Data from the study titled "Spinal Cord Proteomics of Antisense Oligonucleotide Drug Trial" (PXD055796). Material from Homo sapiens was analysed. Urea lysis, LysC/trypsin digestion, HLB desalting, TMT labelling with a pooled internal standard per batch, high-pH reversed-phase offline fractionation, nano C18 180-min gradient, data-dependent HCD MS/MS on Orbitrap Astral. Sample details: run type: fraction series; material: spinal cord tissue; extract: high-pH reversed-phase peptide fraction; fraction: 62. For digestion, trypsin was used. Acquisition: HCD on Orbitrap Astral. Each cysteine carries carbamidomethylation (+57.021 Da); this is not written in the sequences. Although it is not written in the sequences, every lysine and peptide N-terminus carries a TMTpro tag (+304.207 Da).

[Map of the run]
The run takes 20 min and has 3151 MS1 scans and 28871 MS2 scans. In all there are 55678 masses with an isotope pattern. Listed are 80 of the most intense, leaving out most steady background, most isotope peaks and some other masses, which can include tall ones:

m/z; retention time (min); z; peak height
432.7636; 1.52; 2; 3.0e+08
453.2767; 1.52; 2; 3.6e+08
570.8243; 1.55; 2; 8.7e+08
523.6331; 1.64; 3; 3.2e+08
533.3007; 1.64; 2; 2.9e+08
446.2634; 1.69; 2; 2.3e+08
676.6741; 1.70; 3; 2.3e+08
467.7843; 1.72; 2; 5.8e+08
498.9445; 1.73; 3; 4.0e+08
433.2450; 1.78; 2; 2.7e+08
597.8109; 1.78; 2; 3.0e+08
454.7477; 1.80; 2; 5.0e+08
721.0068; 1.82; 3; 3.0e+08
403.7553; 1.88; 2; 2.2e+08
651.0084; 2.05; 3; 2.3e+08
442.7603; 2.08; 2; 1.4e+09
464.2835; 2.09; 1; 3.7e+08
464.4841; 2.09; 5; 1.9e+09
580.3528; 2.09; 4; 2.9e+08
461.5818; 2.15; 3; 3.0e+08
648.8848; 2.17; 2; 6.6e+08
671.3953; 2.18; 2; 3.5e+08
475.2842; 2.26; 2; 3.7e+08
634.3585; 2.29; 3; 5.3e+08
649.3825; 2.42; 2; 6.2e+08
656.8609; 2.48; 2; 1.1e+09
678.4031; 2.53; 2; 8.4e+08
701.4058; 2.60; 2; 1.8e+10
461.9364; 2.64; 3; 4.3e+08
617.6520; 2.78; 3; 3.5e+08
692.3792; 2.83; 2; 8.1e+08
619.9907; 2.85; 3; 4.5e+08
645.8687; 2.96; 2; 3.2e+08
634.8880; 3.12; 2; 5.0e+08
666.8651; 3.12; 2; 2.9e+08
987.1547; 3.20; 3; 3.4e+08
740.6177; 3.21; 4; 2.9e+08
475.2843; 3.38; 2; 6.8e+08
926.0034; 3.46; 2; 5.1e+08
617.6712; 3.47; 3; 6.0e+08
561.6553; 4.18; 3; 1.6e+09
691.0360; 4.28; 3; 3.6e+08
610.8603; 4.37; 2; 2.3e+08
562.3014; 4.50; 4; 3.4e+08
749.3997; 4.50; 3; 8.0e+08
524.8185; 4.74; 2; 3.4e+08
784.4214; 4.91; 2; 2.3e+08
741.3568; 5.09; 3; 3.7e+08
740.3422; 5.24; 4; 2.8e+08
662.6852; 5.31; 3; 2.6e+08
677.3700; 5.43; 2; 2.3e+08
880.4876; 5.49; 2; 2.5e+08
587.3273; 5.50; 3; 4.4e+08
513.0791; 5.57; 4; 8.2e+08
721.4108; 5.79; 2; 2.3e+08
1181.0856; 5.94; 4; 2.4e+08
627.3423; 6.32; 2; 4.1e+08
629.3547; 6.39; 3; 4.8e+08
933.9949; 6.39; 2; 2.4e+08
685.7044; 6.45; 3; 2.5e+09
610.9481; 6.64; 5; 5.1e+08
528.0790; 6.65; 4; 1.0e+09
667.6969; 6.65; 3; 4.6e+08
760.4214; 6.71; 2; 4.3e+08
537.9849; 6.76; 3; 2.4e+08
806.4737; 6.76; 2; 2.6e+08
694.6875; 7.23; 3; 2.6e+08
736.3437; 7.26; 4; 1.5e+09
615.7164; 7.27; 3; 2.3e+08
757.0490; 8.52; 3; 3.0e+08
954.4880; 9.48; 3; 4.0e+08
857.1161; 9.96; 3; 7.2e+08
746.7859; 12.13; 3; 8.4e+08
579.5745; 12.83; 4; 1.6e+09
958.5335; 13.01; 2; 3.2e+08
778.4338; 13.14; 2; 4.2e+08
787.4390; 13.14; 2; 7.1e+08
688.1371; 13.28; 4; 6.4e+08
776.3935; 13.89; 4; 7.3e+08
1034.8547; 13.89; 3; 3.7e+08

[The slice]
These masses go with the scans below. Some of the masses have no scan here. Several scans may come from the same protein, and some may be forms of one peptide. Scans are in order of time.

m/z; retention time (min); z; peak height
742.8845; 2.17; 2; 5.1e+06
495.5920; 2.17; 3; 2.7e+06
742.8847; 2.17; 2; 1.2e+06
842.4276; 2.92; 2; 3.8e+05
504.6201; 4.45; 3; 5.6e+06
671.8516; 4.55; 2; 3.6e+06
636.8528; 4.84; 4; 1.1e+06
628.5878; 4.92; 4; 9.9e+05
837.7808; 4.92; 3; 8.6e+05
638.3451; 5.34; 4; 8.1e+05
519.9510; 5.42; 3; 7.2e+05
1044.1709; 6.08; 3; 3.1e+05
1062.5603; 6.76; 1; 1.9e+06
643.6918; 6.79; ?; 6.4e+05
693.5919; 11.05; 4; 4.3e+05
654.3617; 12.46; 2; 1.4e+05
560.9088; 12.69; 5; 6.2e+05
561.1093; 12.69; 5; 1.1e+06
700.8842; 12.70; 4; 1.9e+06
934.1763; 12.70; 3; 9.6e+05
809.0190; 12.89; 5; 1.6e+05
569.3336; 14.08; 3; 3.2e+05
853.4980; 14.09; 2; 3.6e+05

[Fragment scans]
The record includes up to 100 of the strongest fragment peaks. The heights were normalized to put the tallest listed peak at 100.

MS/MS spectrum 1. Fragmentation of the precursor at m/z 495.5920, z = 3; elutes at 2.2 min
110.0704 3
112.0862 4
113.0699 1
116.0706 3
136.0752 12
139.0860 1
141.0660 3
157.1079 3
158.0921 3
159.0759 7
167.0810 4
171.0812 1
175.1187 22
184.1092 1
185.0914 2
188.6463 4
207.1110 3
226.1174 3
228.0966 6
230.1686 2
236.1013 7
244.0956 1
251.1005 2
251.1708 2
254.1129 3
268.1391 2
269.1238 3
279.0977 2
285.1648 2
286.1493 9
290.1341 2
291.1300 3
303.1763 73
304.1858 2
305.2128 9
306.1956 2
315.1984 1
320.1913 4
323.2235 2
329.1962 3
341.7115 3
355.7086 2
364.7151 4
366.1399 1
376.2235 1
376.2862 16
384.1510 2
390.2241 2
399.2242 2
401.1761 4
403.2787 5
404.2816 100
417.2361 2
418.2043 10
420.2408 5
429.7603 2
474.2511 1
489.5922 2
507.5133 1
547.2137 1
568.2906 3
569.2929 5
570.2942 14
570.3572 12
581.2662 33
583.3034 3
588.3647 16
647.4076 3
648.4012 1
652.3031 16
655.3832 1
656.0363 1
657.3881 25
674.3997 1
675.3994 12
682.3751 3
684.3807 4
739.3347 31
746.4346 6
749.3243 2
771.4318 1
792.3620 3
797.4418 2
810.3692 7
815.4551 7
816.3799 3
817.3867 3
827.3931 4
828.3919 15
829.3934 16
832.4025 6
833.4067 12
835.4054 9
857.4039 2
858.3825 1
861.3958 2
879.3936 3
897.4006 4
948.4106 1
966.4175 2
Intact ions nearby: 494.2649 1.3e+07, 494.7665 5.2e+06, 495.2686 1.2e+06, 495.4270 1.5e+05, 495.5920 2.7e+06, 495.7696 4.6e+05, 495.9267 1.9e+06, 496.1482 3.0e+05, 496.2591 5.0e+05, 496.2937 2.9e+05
Proposed sequence: VPSSASAYDQR (very high)
Protein: Tenascin-X (TNXB, P22105)
Assignments: [(112.0862, "Imm-R-NH3"), (136.0752, "Imm-Y"), (141.0660, "internal-SA-H2O"), (157.1079, "y1-H2O"), (158.0921, "y1-NH3"), (159.0759, "internal-SA"), (167.0810, "internal-PS-H2O"), (175.1187, "y1"), (185.0914, "internal-PS"), (251.1005, "internal-YD-CO"), (279.0977, "internal-YD"), (285.1648, "y2-H2O"), (286.1493, "y2-NH3"), (303.1763, "y2"), (305.2128, "intact tag"), (376.2862, "a1"), (401.1761, "y3-NH3"), (404.2816, "b1"), (418.2043, "y3"), (489.5922, "p-H2O+++"), (570.3572, "b3-H2O"), (581.2662, "y4"), (588.3647, "b3"), (647.4076, "a4"), (652.3031, "y5"), (657.3881, "b4-H2O"), (675.3994, "b4"), (739.3347, "y6"), (746.4346, "b5"), (792.3620, "y7-H2O"), (810.3692, "y7"), (815.4551, "b6-H2O"), (879.3936, "y8-H2O"), (897.4006, "y8"), (966.4175, "y9-H2O")]

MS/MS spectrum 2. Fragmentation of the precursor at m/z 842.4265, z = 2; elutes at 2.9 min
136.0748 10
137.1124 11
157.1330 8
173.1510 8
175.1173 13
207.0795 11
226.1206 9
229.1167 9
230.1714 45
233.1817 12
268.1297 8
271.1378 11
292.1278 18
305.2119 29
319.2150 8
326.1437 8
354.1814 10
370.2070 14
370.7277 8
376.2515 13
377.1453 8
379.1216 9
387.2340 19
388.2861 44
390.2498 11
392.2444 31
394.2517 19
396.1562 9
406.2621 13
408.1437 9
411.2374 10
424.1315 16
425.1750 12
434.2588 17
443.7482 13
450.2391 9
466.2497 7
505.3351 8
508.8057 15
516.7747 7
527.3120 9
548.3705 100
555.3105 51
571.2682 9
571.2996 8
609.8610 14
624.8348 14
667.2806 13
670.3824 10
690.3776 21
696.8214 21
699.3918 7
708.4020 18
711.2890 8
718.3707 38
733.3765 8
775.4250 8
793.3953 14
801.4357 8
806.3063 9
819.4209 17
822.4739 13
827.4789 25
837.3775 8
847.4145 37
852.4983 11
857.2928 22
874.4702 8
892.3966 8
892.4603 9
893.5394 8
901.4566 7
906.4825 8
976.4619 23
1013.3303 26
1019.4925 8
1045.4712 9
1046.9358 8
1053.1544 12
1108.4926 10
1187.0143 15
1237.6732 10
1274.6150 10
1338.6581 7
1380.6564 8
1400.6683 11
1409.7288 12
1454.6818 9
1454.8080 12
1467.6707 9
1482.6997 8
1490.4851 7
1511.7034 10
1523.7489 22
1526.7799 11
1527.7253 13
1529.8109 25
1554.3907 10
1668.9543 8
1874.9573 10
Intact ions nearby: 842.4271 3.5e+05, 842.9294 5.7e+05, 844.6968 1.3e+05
Proposed sequence: SYYEECPK (very high)
Protein: Leucine-rich repeat-containing protein 17 (LRRC17, Q8N6Y2)
Assignments: [(136.0748, "Imm-Y"), (305.2119, "intact tag"), (392.2444, "b1"), (527.3120, "a2"), (548.3705, "y2"), (555.3105, "b2"), (690.3776, "a3"), (708.4020, "y3"), (718.3707, "b3"), (819.4209, "a4"), (847.4145, "b4"), (976.4619, "b5"), (1274.6150, "y7-H2O")]

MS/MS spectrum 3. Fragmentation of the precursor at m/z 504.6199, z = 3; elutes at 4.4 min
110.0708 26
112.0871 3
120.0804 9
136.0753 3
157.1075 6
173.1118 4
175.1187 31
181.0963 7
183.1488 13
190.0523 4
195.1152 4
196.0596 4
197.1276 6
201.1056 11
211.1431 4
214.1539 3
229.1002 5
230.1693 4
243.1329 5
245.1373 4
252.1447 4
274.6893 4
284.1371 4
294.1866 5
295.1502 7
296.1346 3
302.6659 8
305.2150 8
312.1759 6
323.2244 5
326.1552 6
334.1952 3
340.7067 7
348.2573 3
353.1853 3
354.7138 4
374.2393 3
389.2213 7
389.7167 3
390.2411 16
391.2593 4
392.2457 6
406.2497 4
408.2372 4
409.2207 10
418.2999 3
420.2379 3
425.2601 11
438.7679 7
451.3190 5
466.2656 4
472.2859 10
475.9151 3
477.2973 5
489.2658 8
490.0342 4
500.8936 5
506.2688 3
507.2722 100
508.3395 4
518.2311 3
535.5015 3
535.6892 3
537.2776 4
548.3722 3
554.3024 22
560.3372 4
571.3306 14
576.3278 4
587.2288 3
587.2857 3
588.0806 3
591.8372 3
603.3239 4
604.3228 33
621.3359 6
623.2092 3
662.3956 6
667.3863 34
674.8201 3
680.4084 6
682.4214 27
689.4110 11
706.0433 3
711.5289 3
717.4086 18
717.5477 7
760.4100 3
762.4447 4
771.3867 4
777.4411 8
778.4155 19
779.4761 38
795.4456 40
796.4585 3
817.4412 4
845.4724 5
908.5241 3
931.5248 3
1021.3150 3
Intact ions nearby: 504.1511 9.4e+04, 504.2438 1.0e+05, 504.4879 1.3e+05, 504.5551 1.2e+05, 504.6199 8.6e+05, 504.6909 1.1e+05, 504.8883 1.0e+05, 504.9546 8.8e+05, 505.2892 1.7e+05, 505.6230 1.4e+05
Proposed sequence: SDPIQLEIHR (very high)
Protein: High affinity immunoglobulin gamma Fc receptor I (FCGR1A, P12314) (or a close relative)
Assignments: [(110.0708, "Imm-H"), (112.0871, "Imm-R-NH3"), (157.1075, "y1-H2O"), (175.1187, "y1"), (183.1488, "internal-PI-CO"), (211.1431, "internal-PI"), (243.1329, "internal-LE"), (295.1502, "y2-NH3"), (305.2150, "intact tag"), (312.1759, "y2"), (334.1952, "y5++"), (389.2213, "y6-H2O++"), (389.7167, "y6-NH3++"), (392.2457, "b1"), (408.2372, "y3-NH3"), (425.2601, "y3"), (489.2658, "b2-H2O"), (507.2722, "b2"), (537.2776, "y4-NH3"), (554.3024, "y4"), (576.3278, "a3"), (604.3228, "b3"), (667.3863, "y5"), (689.4110, "a4"), (717.4086, "b4"), (777.4411, "y6-H2O"), (778.4155, "y6-NH3"), (795.4456, "y6"), (845.4724, "b5"), (908.5241, "y7")]

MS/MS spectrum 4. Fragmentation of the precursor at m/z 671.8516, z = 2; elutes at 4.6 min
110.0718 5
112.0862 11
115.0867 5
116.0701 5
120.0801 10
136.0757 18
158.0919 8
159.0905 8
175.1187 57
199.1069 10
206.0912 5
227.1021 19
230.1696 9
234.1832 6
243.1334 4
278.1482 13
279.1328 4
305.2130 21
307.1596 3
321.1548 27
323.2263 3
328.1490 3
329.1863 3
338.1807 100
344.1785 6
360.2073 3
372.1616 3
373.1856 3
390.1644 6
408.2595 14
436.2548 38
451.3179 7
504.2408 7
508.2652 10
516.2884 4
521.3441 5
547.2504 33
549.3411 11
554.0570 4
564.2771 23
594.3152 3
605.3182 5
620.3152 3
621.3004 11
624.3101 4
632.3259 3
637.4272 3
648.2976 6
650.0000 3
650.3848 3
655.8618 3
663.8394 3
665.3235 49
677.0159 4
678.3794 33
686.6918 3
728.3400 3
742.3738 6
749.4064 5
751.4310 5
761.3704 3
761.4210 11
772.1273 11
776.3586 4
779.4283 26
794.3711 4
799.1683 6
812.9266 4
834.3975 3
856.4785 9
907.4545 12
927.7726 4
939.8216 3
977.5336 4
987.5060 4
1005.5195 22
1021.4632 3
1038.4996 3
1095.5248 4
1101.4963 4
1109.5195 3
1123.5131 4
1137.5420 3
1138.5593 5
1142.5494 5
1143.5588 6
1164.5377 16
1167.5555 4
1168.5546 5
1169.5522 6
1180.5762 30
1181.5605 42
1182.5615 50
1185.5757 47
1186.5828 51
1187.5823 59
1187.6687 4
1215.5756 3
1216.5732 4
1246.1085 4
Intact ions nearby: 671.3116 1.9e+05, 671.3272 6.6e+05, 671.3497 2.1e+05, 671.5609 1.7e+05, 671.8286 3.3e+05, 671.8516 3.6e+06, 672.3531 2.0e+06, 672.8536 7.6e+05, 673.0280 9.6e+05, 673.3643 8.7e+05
Proposed sequence: MLETPEYR (very high)
Protein: CYFIP-related Rac1 interactor B (CYRIB, Q9NUQ9) (or a close relative)
Assignments: [(112.0862, "Imm-R-NH3"), (136.0757, "Imm-Y"), (158.0919, "y1-NH3"), (175.1187, "y1"), (199.1069, "internal-TP"), (227.1021, "internal-PE"), (243.1334, "internal-LE"), (305.2130, "intact tag"), (321.1548, "y2-NH3"), (328.1490, "internal-ETP"), (338.1807, "y2"), (344.1785, "internal-LET"), (390.1644, "internal-PEY"), (408.2595, "a1"), (436.2548, "b1"), (521.3441, "a2"), (547.2504, "y4-NH3"), (549.3411, "b2"), (564.2771, "y4"), (648.2976, "y5-NH3"), (650.3848, "a3"), (665.3235, "y5"), (678.3794, "b3"), (751.4310, "a4"), (761.4210, "b4-H2O"), (776.3586, "y6-H2O"), (779.4283, "b4"), (794.3711, "y6"), (907.4545, "y7"), (977.5336, "a6"), (987.5060, "b6-H2O"), (1005.5195, "b6")]

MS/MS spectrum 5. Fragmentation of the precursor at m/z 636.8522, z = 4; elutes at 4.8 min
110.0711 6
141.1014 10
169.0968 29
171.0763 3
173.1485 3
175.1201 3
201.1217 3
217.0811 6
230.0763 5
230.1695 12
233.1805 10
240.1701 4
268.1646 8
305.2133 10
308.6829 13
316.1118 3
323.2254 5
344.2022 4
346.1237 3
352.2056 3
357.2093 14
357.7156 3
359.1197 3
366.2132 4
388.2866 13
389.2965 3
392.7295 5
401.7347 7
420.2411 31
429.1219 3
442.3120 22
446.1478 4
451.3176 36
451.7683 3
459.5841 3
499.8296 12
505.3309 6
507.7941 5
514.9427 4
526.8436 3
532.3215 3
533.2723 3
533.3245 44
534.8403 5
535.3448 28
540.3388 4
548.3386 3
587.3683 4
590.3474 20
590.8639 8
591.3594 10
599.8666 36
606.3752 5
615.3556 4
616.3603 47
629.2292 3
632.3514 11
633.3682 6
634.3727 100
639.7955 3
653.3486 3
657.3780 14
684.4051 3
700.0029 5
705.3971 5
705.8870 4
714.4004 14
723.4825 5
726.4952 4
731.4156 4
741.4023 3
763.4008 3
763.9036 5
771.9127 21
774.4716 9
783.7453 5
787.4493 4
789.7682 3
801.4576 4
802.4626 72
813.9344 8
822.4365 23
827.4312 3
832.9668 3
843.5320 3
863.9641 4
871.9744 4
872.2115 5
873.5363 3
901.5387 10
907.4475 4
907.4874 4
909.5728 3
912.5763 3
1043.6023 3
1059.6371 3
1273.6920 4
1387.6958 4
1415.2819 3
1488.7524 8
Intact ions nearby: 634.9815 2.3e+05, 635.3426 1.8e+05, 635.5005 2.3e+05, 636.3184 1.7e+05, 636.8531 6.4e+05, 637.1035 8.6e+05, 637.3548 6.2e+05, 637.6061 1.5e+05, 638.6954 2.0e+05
Proposed sequence: DLTPAVTDNDEADKK (very high)
Protein: Selenocysteine-specific elongation factor (EEFSEC, P57772)
Assignments: [(141.1014, "internal-PA-CO"), (169.0968, "internal-PA"), (201.1217, "internal-VT"), (217.0811, "internal-TD"), (230.0763, "internal-DN"), (268.1646, "internal-PAV"), (305.2133, "intact tag"), (316.1118, "internal-DEA"), (359.1197, "internal-NDE"), (420.2411, "b1"), (442.3120, "y2++"), (446.1478, "internal-TDND"), (451.3176, "y1"), (499.8296, "y3++"), (505.3309, "a2"), (514.9427, "y8+++"), (533.3245, "b2"), (535.3448, "y4++"), (548.3386, "internal-DK"), (590.8639, "y5-H2O++"), (591.3594, "y5-NH3++"), (599.8666, "y5++"), (606.3752, "a3"), (616.3603, "b3-H2O"), (632.3514, "p-H2O++++"), (634.3727, "b3"), (657.3780, "y6++"), (705.3971, "y7-H2O++"), (705.8870, "y7-NH3++"), (714.4004, "y7++"), (731.4156, "b4"), (763.4008, "y8-NH3++"), (763.9036, "y8-NH3++ isotope"), (771.9127, "y8++"), (802.4626, "b5"), (813.9344, "y9-NH3++"), (822.4365, "y9++"), (871.9744, "y10++"), (873.5363, "a6"), (901.5387, "b6"), (907.4874, "y11++")]

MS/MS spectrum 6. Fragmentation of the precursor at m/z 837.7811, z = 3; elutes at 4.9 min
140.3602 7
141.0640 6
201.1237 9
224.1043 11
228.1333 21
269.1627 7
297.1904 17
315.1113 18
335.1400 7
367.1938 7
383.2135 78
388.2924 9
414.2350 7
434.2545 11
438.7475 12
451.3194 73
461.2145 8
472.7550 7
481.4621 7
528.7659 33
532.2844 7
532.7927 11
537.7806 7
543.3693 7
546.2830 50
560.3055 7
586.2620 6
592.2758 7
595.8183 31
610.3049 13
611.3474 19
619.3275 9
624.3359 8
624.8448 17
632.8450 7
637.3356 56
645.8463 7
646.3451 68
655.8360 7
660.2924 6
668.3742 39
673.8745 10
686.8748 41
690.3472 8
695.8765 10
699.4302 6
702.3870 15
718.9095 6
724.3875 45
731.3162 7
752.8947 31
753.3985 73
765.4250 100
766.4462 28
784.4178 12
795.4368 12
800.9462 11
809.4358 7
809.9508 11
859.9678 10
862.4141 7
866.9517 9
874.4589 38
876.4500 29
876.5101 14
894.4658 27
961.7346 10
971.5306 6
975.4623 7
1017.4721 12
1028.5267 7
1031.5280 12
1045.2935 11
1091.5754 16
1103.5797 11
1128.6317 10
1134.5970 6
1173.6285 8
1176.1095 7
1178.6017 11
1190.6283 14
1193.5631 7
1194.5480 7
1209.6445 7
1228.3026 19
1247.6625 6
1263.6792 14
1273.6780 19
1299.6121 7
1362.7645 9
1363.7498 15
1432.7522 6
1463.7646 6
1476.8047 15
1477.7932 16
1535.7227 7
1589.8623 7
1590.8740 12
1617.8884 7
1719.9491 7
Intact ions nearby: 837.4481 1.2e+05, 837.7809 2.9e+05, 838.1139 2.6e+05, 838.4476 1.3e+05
Proposed sequence: VRGEESEVTVGGLEPGCK (very high)
Protein: Tenascin-X (TNXB, P22105)
Assignments: [(201.1237, "internal-VT"), (228.1333, "internal-GGL"), (315.1113, "internal-PGC"), (383.2135, "y4++"), (451.3194, "y1"), (472.7550, "b6-H2O++"), (532.7927, "y7++"), (537.7806, "b7-NH3++"), (546.2830, "b7++"), (595.8183, "b8++"), (611.3474, "y2"), (637.3356, "b9-H2O++"), (646.3451, "b9++"), (668.3742, "y3"), (686.8748, "b10-H2O++"), (695.8765, "b10++"), (702.3870, "y11-NH3++"), (724.3875, "b11++"), (752.8947, "b12++"), (765.4250, "y4"), (809.4358, "b13++"), (874.4589, "y14-H2O++"), (876.4500, "y5-H2O"), (894.4658, "y5"), (1091.5754, "b7"), (1103.5797, "y8-H2O"), (1173.6285, "b8-NH3"), (1190.6283, "b8"), (1273.6780, "b9-H2O"), (1617.8884, "b13")]

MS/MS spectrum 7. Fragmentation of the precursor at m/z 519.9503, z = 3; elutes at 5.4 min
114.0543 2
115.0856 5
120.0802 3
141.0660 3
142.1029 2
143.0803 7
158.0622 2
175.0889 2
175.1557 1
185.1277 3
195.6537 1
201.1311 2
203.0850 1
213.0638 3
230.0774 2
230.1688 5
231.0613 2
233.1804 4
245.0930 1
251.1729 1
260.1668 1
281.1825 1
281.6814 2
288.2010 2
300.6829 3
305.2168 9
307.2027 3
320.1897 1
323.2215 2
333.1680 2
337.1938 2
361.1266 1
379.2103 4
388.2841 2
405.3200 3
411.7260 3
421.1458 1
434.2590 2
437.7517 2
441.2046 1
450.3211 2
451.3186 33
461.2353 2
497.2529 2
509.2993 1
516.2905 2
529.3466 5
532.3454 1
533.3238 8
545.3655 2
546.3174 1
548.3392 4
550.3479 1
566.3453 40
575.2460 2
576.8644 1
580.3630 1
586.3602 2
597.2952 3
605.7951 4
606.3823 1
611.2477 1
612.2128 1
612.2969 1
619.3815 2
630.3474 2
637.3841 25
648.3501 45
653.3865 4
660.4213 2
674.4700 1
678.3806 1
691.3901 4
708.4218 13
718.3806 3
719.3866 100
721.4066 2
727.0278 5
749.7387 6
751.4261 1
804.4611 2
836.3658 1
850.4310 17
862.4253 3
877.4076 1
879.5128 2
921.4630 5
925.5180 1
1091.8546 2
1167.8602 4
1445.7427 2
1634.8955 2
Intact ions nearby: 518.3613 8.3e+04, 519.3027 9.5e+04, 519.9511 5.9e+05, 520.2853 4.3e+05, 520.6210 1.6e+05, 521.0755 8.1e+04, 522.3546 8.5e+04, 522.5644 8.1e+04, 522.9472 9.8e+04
Proposed sequence: LDDAMAADK (very high)
Protein: Glyoxalase domain-containing protein 4 (GLOD4, Q9HC38)
Assignments: [(115.0856, "internal-AA-CO"), (143.0803, "internal-AA"), (175.0889, "internal-AM-CO"), (203.0850, "internal-AM"), (231.0613, "internal-DD"), (451.3186, "y1"), (533.3238, "b2"), (548.3392, "y2-H2O"), (566.3453, "y2"), (637.3841, "y3"), (648.3501, "b3"), (691.3901, "y4-NH3"), (708.4218, "y4"), (719.3866, "b4"), (850.4310, "b5"), (921.4630, "b6")]

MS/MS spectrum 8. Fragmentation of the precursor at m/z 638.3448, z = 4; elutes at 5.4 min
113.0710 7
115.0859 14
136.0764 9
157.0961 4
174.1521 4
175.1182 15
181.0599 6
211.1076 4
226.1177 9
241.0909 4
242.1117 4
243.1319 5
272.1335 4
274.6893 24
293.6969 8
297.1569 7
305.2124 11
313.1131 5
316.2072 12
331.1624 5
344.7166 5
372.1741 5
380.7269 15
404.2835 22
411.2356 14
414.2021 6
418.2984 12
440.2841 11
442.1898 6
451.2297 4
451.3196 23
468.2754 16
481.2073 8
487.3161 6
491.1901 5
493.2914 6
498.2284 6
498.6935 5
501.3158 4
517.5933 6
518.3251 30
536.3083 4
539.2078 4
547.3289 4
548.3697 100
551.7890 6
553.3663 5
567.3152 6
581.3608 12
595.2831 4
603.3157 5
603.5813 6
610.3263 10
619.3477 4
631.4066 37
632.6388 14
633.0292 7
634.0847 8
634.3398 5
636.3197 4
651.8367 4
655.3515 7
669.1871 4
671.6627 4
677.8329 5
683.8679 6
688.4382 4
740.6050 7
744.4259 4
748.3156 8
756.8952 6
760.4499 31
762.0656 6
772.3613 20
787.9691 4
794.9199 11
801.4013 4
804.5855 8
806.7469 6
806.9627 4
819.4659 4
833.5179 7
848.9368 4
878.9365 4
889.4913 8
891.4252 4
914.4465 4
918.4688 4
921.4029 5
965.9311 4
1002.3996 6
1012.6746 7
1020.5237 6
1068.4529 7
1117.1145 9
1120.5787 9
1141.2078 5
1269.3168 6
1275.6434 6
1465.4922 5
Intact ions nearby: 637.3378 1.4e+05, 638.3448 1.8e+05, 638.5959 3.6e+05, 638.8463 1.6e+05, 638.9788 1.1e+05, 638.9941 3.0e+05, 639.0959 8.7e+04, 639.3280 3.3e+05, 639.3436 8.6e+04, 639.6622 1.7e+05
Proposed sequence: VNLEESSGVEN[Deamidated]SPAGARPK (moderate)
Protein: Sec1 family domain-containing protein 1 (SCFD1, Q8WVM8), if the peptide is right
Assignments: [(226.1177, "internal-PAG"), (274.6893, "y2++"), (297.1569, "internal-PAGA"), (305.2124, "intact tag"), (331.1624, "internal-SSGV"), (372.1741, "internal-LEE"), (404.2835, "b1"), (451.3196, "y1"), (518.3251, "b2"), (548.3697, "y2"), (631.4066, "b3"), (634.0847, "p-NH3++++"), (634.3398, "p-NH3++++ isotope"), (760.4499, "b4"), (889.4913, "b5"), (1120.5787, "b8")]

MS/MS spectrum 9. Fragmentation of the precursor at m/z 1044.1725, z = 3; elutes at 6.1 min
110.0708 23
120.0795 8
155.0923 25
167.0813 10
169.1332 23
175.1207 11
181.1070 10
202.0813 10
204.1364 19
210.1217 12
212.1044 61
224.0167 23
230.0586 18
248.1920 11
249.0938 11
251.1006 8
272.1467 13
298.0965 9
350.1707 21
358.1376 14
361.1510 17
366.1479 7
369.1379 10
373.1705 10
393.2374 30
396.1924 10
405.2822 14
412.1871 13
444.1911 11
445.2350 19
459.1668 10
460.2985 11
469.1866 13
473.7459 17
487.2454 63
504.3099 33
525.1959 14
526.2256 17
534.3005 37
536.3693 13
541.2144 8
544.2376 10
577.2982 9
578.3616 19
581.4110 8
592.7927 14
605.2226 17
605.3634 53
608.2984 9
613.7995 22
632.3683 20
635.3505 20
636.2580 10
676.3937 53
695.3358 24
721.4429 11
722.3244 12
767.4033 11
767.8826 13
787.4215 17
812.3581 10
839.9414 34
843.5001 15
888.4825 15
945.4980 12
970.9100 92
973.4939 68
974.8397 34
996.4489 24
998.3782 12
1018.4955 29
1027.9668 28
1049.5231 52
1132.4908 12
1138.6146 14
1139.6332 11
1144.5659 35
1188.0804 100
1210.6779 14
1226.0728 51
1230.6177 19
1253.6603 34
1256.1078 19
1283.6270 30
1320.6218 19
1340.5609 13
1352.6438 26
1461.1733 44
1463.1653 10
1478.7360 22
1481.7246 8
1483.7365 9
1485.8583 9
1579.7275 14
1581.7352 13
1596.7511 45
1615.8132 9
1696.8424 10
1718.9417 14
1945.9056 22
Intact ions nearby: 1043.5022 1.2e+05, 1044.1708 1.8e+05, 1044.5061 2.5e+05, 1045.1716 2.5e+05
Proposed sequence: QATAHCPNSYVN[Deamidated]NNDIYQVTPVYR picked at isotope +1 (low); or QATAHCPNSYVNNN[Deamidated]DIYQVTPVYR picked at isotope +1 (very low)
Protein: Tubulointerstitial nephritis antigen-like (TINAGL1, Q9GZM7), if the peptide is right
Assignments (top candidate): [(110.0708, "Imm-H"), (175.1207, "y1"), (350.1707, "internal-SYV"), (405.2822, "a1"), (459.1668, "internal-CPNS"), (487.2454, "b6++"), (504.3099, "b2"), (534.3005, "y4"), (592.7927, "b8++"), (605.3634, "b3"), (635.3505, "y5"), (676.3937, "b4"), (973.4939, "b6"), (996.4489, "b15++"), (1138.6146, "y9"), (1253.6603, "y10"), (1481.7246, "y12"), (1579.7275, "y13-NH3"), (1596.7511, "y13"), (1945.9056, "y16")]

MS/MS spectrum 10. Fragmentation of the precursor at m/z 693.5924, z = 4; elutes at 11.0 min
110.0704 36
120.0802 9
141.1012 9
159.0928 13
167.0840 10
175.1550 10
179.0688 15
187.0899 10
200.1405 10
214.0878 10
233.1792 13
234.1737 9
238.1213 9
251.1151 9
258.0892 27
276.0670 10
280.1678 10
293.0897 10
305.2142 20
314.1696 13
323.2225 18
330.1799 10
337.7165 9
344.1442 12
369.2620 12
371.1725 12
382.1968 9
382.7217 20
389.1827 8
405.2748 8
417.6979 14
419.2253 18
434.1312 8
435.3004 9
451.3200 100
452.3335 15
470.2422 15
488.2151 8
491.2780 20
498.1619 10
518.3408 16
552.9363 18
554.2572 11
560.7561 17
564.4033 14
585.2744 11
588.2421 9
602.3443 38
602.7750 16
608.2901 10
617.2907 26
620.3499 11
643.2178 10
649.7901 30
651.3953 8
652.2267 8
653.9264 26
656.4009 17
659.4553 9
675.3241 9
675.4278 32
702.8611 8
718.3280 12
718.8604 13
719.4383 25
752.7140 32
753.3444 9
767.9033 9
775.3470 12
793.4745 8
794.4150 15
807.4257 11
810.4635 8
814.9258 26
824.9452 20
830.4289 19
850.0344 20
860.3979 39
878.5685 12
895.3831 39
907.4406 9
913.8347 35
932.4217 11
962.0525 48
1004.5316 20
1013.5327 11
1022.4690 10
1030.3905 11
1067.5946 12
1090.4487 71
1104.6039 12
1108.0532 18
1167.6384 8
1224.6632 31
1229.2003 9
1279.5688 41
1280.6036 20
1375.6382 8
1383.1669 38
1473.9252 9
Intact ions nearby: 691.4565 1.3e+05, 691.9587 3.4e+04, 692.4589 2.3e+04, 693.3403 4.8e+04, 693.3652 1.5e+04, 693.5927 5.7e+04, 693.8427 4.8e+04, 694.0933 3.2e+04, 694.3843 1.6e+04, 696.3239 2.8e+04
Proposed sequence: QWQCDQEPCLVDPDMIK picked at isotope +1 (moderate)
Protein: Tubulointerstitial nephritis antigen-like (TINAGL1, Q9GZM7), if the peptide is right
Assignments: [(159.0928, "Imm-W"), (305.2142, "intact tag"), (405.2748, "a1"), (451.3200, "y1"), (564.4033, "y2"), (585.2744, "y16++++"), (810.4635, "y4"), (907.4406, "b4"), (1004.5316, "y6-H2O"), (1022.4690, "b5"), (1279.5688, "b7")]

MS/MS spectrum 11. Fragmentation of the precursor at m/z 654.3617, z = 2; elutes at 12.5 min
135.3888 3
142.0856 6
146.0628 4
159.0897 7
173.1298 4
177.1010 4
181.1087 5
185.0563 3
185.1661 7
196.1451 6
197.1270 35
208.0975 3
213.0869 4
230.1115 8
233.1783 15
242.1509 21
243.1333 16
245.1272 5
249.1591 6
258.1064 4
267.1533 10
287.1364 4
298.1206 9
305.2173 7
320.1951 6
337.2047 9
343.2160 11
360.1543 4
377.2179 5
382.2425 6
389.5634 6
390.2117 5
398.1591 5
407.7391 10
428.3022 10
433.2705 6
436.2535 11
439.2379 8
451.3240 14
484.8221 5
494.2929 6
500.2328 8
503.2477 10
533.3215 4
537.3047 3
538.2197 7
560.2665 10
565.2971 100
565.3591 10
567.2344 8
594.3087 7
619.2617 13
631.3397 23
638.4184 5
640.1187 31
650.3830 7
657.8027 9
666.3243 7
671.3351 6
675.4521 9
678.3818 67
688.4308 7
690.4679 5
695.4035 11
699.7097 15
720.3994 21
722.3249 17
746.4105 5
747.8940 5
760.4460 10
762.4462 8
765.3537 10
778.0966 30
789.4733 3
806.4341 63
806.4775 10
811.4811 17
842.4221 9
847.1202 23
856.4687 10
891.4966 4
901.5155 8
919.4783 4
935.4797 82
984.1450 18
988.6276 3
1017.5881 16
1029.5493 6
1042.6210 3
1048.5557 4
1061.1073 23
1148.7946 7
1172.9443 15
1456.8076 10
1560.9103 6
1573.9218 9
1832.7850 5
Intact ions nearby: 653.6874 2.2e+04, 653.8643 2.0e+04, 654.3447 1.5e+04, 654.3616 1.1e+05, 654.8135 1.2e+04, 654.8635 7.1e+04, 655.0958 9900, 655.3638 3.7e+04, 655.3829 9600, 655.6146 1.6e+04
Proposed sequence: MELQEIQL (low); or MEIQEIQL (very low)
Protein: Isoform 2 of Tropomyosin alpha-3 chain (TPM3, P06753-2) (or a close relative)
Assignments (top candidate): [(242.1509, "y2-H2O"), (243.1333, "y2-NH3"), (436.2535, "b1"), (500.2328, "internal-ELQE"), (537.3047, "a2"), (565.2971, "b2"), (650.3830, "a3"), (678.3818, "b3"), (806.4341, "b4"), (935.4797, "b5"), (1048.5557, "b6")]

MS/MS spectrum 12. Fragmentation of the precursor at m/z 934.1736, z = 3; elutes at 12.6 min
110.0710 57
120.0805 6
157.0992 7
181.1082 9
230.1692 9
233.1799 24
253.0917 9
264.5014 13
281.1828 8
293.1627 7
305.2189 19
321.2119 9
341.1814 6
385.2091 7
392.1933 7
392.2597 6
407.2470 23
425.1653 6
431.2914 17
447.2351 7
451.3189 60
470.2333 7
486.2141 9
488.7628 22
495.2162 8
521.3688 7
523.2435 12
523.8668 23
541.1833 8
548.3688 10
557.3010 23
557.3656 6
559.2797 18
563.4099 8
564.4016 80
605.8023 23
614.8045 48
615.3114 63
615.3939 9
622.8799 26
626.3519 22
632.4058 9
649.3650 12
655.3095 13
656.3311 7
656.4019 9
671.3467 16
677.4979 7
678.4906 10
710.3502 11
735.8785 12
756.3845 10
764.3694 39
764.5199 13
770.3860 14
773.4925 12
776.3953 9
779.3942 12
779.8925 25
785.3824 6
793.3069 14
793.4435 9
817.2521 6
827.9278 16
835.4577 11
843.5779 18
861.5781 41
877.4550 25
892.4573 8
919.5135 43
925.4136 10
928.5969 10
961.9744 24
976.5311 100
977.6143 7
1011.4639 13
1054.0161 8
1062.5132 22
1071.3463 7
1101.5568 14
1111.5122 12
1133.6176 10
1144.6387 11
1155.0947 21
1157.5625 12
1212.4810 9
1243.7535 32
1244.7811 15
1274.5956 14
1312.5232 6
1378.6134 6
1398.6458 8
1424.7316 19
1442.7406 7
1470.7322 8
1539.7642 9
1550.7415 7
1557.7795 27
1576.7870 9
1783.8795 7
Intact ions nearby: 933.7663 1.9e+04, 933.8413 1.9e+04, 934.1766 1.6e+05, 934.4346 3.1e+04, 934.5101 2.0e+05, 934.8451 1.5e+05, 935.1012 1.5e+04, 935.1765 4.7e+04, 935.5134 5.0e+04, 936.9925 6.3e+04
Proposed sequence: DTQDIVHDLESPGIDPSIIK (very high)
Protein: Microtubule-actin cross-linking factor 1, isoforms 1/2/3/4/5 (MACF1, Q9UPN3)
Assignments: [(110.0710, "Imm-H"), (253.0917, "internal-HD"), (431.2914, "y5++"), (451.3189, "y1"), (495.2162, "internal-HDLE"), (557.3010, "b7++"), (564.4016, "y2"), (605.8023, "b8-H2O++"), (614.8045, "b8++"), (615.3114, "b8++ isotope"), (671.3467, "b9++"), (677.4979, "y3"), (735.8785, "b10++"), (764.3694, "b4"), (764.5199, "y4"), (770.3860, "b11-H2O++"), (779.3942, "b11++"), (827.9278, "b12++"), (835.4577, "y13-H2O++"), (843.5779, "y5-H2O"), (861.5781, "y5"), (877.4550, "b5"), (961.9744, "b15-NH3++"), (976.5311, "b6"), (1054.0161, "b17-NH3++"), (1062.5132, "b17++"), (1243.7535, "y9"), (1442.7406, "a10"), (1470.7322, "b10"), (1539.7642, "b11-H2O"), (1557.7795, "b11")]

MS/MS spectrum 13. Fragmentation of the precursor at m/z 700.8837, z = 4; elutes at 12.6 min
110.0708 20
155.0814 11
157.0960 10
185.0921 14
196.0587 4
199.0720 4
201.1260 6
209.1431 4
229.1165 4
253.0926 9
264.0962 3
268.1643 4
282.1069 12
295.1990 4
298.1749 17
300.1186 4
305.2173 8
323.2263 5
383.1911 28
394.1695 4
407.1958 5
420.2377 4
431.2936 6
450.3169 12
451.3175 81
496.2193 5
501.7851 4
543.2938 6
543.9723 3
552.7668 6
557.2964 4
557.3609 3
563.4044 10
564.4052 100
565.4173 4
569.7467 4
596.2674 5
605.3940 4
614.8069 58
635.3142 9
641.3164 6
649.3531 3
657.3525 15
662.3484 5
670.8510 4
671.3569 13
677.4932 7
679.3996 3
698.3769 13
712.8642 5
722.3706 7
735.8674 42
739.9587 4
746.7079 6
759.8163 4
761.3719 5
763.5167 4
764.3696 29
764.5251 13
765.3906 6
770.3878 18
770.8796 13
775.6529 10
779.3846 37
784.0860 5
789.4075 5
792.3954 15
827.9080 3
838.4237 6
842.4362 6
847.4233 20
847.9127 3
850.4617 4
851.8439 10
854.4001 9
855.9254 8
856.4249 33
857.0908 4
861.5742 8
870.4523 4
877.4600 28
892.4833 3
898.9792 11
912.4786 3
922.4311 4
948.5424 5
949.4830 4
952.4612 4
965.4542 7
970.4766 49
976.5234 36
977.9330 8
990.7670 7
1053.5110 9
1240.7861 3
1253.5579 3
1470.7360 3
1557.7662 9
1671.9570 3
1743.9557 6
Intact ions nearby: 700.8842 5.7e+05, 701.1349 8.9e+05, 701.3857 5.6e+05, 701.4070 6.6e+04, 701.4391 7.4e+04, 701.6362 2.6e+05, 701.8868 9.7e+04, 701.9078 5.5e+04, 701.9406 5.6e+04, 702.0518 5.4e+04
Same neutral mass as scan 12, in a different charge state and at about the same time. Recurring here: that scan's b11, b11++, y1, y2, y3, y4, y5 and y5++.
Proposed sequence: DTQDIVHDLESPGIDPSIIK (very high)
Protein: Microtubule-actin cross-linking factor 1, isoforms 1/2/3/4/5 (MACF1, Q9UPN3)
Assignments: [(110.0708, "Imm-H"), (155.0814, "internal-PG"), (157.0960, "internal-SP-CO"), (185.0921, "internal-SP"), (229.1165, "internal-DI"), (253.0926, "internal-HD"), (268.1643, "internal-PGI"), (282.1069, "internal-DPS-H2O"), (298.1749, "internal-PSI"), (300.1186, "internal-DPS"), (383.1911, "internal-PGID"), (420.2377, "b1"), (431.2936, "y5++"), (451.3175, "y1"), (557.2964, "b7++"), (564.4052, "y2"), (614.8069, "b8++"), (649.3531, "b3"), (662.3484, "b9-H2O++"), (671.3569, "b9++"), (677.4932, "y3"), (735.8674, "b10++"), (764.3696, "b4"), (764.5251, "y4"), (770.3878, "b11-H2O++"), (770.8796, "b11-NH3++"), (779.3846, "b11++"), (827.9080, "b12++"), (847.4233, "b13-H2O++"), (847.9127, "b13-NH3++"), (856.4249, "b13++"), (861.5742, "y5"), (877.4600, "b5"), (970.4766, "b15++"), (976.5234, "b6"), (1053.5110, "b17-H2O++"), (1470.7360, "b10"), (1557.7662, "b11")]

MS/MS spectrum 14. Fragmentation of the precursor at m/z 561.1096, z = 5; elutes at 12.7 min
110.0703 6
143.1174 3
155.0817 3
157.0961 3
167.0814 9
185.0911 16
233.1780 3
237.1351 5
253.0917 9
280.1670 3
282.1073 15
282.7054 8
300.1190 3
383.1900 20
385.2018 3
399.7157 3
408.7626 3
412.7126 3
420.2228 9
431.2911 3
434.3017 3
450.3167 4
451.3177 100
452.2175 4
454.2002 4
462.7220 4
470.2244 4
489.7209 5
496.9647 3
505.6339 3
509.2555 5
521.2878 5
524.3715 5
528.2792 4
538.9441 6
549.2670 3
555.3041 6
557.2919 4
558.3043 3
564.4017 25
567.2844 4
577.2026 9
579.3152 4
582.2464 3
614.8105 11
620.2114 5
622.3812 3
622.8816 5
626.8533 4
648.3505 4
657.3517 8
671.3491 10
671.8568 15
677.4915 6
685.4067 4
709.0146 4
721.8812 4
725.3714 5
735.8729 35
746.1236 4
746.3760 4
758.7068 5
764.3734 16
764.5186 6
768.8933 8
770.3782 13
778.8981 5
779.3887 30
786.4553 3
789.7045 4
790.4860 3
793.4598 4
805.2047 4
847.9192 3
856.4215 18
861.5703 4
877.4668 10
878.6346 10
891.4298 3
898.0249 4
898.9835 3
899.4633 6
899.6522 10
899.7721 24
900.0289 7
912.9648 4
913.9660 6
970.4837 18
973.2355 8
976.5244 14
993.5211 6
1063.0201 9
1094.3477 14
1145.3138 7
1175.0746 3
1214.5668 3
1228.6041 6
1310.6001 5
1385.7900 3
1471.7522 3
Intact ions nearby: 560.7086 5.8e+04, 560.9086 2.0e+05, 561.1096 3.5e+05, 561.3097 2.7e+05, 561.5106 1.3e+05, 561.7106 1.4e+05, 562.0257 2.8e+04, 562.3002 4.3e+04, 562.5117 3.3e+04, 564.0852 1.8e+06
Proposed sequence: DTQDIVHDLESPGIDPSIIK picked at isotope +1 (very high)
Protein: Microtubule-actin cross-linking factor 1, isoforms 1/2/3/4/5 (MACF1, Q9UPN3)
Assignments: [(110.0703, "Imm-H"), (155.0817, "internal-PG"), (157.0961, "internal-SP-CO"), (167.0814, "internal-SP-H2O"), (185.0911, "internal-SP"), (237.1351, "internal-VH"), (253.0917, "internal-HD"), (282.1073, "internal-DPS-H2O"), (282.7054, "y2++"), (300.1190, "internal-DPS"), (383.1900, "internal-PGID"), (431.2911, "y5++"), (451.3177, "y1"), (521.2878, "b2"), (557.2919, "b7++"), (564.4017, "y2"), (614.8105, "b8++"), (622.3812, "y9++"), (622.8816, "y9++ isotope"), (671.3491, "b9++"), (671.8568, "b9++ isotope"), (677.4915, "y3"), (735.8729, "b10++"), (764.3734, "b4"), (764.5186, "y4"), (770.3782, "b11-H2O++"), (779.3887, "b11++"), (847.9192, "b13-NH3++"), (856.4215, "b13++"), (861.5703, "y5"), (877.4668, "b5"), (912.9648, "b14++"), (970.4837, "b15++"), (976.5244, "b6"), (1228.6041, "b8")]

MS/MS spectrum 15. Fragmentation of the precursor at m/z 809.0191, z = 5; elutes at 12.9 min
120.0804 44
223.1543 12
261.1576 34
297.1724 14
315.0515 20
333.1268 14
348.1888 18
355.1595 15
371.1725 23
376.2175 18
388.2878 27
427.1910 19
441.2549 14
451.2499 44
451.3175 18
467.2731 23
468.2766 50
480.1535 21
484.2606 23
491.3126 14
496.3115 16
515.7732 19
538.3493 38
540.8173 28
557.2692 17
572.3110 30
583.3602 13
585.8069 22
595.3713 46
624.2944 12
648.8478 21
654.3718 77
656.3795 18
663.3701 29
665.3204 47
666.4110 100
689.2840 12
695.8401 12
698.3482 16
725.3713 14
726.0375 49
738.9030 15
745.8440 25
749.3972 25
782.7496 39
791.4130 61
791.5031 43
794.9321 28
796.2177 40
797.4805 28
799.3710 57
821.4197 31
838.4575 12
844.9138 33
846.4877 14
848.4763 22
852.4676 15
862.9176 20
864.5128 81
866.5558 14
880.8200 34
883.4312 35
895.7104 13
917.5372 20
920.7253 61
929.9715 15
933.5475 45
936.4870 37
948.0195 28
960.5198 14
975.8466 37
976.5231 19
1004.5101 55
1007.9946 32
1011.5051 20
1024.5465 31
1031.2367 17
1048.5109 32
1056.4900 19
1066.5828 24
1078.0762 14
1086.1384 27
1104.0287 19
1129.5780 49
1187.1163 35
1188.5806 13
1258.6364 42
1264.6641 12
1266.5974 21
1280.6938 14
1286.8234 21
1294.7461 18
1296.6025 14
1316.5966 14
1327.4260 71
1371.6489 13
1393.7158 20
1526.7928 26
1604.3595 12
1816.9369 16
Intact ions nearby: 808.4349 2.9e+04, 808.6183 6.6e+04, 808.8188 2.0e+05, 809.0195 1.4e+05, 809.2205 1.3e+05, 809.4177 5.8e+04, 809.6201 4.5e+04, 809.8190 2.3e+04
Proposed sequence: VSYPLCFIFSSPVGCKPEQQM[Oxidation]MYAGSK picked at isotope +1 (low); or VSYPLCFIFSSPVGCKPEQQMM[Oxidation]YAGSK picked at isotope +1 (very low); or VSYPLCFIFSSPVGCKP[Oxidation]EQQMMYAGSK picked at isotope +1 (very low); or VSYPLCFIFSSP[Oxidation]VGCKPEQQMMYAGSK picked at isotope +1 (very low)
Protein: Glia maturation factor beta (GMFB, P60983) (or a close relative)
Assignments (top candidate): [(120.0804, "Imm-F"), (451.3175, "y1"), (491.3126, "b2"), (538.3493, "y2"), (595.3713, "y3"), (654.3718, "b3"), (666.4110, "y4"), (846.4877, "b5-H2O"), (864.5128, "b5"), (960.5198, "y6"), (1024.5465, "b6"), (1129.5780, "y24+++")]

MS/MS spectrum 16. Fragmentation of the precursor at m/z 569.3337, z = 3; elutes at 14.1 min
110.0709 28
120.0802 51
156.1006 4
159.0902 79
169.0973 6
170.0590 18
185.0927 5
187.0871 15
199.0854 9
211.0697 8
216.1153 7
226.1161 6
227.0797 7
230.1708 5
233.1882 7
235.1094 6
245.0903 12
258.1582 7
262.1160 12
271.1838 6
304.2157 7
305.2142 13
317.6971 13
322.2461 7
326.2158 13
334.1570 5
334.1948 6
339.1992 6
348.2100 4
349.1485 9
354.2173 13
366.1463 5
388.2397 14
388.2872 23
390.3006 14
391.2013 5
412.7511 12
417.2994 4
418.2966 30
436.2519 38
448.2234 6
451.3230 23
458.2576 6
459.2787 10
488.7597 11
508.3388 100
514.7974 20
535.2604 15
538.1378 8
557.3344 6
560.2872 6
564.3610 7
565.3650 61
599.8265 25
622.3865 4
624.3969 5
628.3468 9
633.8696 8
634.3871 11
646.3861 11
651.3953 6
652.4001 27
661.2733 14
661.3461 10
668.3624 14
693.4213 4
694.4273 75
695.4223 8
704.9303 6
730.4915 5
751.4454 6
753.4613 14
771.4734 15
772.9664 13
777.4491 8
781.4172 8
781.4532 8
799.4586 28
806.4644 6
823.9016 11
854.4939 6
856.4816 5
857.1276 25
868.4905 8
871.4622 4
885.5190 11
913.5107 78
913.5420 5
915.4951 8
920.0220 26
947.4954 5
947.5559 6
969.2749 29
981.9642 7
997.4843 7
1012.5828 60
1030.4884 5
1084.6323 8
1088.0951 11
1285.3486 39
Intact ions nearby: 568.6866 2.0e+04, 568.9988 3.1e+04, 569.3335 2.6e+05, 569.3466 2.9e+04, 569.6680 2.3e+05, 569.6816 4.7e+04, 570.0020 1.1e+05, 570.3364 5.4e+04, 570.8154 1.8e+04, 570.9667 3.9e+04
Proposed sequence: IFSFNVWGK (very high)
Protein: B-cell receptor-associated protein 29 (BCAP29, Q9UHQ4)
Assignments: [(120.0802, "Imm-F"), (159.0902, "Imm-W"), (235.1094, "internal-FS"), (305.2142, "intact tag"), (339.1992, "y3-NH3++"), (349.1485, "internal-SFN"), (390.3006, "a1"), (418.2966, "b1"), (451.3230, "y1"), (508.3388, "y2"), (565.3650, "b2"), (624.3969, "a3"), (634.3871, "b3-H2O"), (652.4001, "b3"), (694.4273, "y3"), (771.4734, "a4"), (781.4532, "b4-H2O"), (799.4586, "b4"), (885.5190, "a5"), (913.5107, "b5"), (1012.5828, "b6")]

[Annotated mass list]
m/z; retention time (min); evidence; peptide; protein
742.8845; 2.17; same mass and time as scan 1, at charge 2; VPSSASAYDQR; TNXB
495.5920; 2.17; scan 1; VPSSASAYDQR; TNXB
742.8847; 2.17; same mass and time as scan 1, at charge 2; VPSSASAYDQR; TNXB
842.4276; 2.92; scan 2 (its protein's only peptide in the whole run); SYYEECPK; LRRC17 (rests on one peptide)
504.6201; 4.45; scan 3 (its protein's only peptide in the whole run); SDPIQLEIHR; FCGR1A (or a close relative) (rests on one peptide)
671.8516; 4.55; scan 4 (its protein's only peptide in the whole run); MLETPEYR; CYRIB (or a close relative) (rests on one peptide)
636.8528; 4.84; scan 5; DLTPAVTDNDEADKK; EEFSEC
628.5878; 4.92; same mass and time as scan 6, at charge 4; VRGEESEVTVGGLEPGCK; TNXB
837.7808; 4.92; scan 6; VRGEESEVTVGGLEPGCK; TNXB
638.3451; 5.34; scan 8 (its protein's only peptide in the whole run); VNLEESSGVEN[Deamidated]SPAGARPK (uncertain); SCFD1, if the peptide is right (rests on one peptide)
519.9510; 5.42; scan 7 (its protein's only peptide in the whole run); LDDAMAADK; GLOD4 (rests on one peptide)
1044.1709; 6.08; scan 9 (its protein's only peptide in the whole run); QATAHCPNSYVN[Deamidated]NNDIYQVTPVYR picked at isotope +1 (uncertain); TINAGL1, if the peptide is right (rests on one peptide)
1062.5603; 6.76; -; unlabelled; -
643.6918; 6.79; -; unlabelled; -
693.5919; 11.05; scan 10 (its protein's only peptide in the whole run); QWQCDQEPCLVDPDMIK picked at isotope +1 (uncertain); TINAGL1, if the peptide is right (rests on one peptide)
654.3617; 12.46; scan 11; MELQEIQL (I or L uncertain); TPM3 (or a close relative)
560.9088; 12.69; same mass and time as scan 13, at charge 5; DTQDIVHDLESPGIDPSIIK; MACF1
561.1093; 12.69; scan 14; DTQDIVHDLESPGIDPSIIK picked at isotope +1; MACF1
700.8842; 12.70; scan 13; DTQDIVHDLESPGIDPSIIK; MACF1
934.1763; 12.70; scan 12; DTQDIVHDLESPGIDPSIIK; MACF1
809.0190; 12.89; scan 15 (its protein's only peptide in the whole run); VSYPLCFIFSSPVGCKPEQQM[Oxidation]MYAGSK picked at isotope +1 (site uncertain); GMFB (or a close relative) (rests on one peptide)
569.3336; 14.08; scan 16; IFSFNVWGK; BCAP29
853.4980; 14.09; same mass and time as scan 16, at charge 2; IFSFNVWGK; BCAP29

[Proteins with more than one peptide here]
- Scans 1 and 6: 2 peptides of Tenascin-X (TNXB, P22105). These scans cover residues 798-808 and 2998-3015 of its 4244 residues.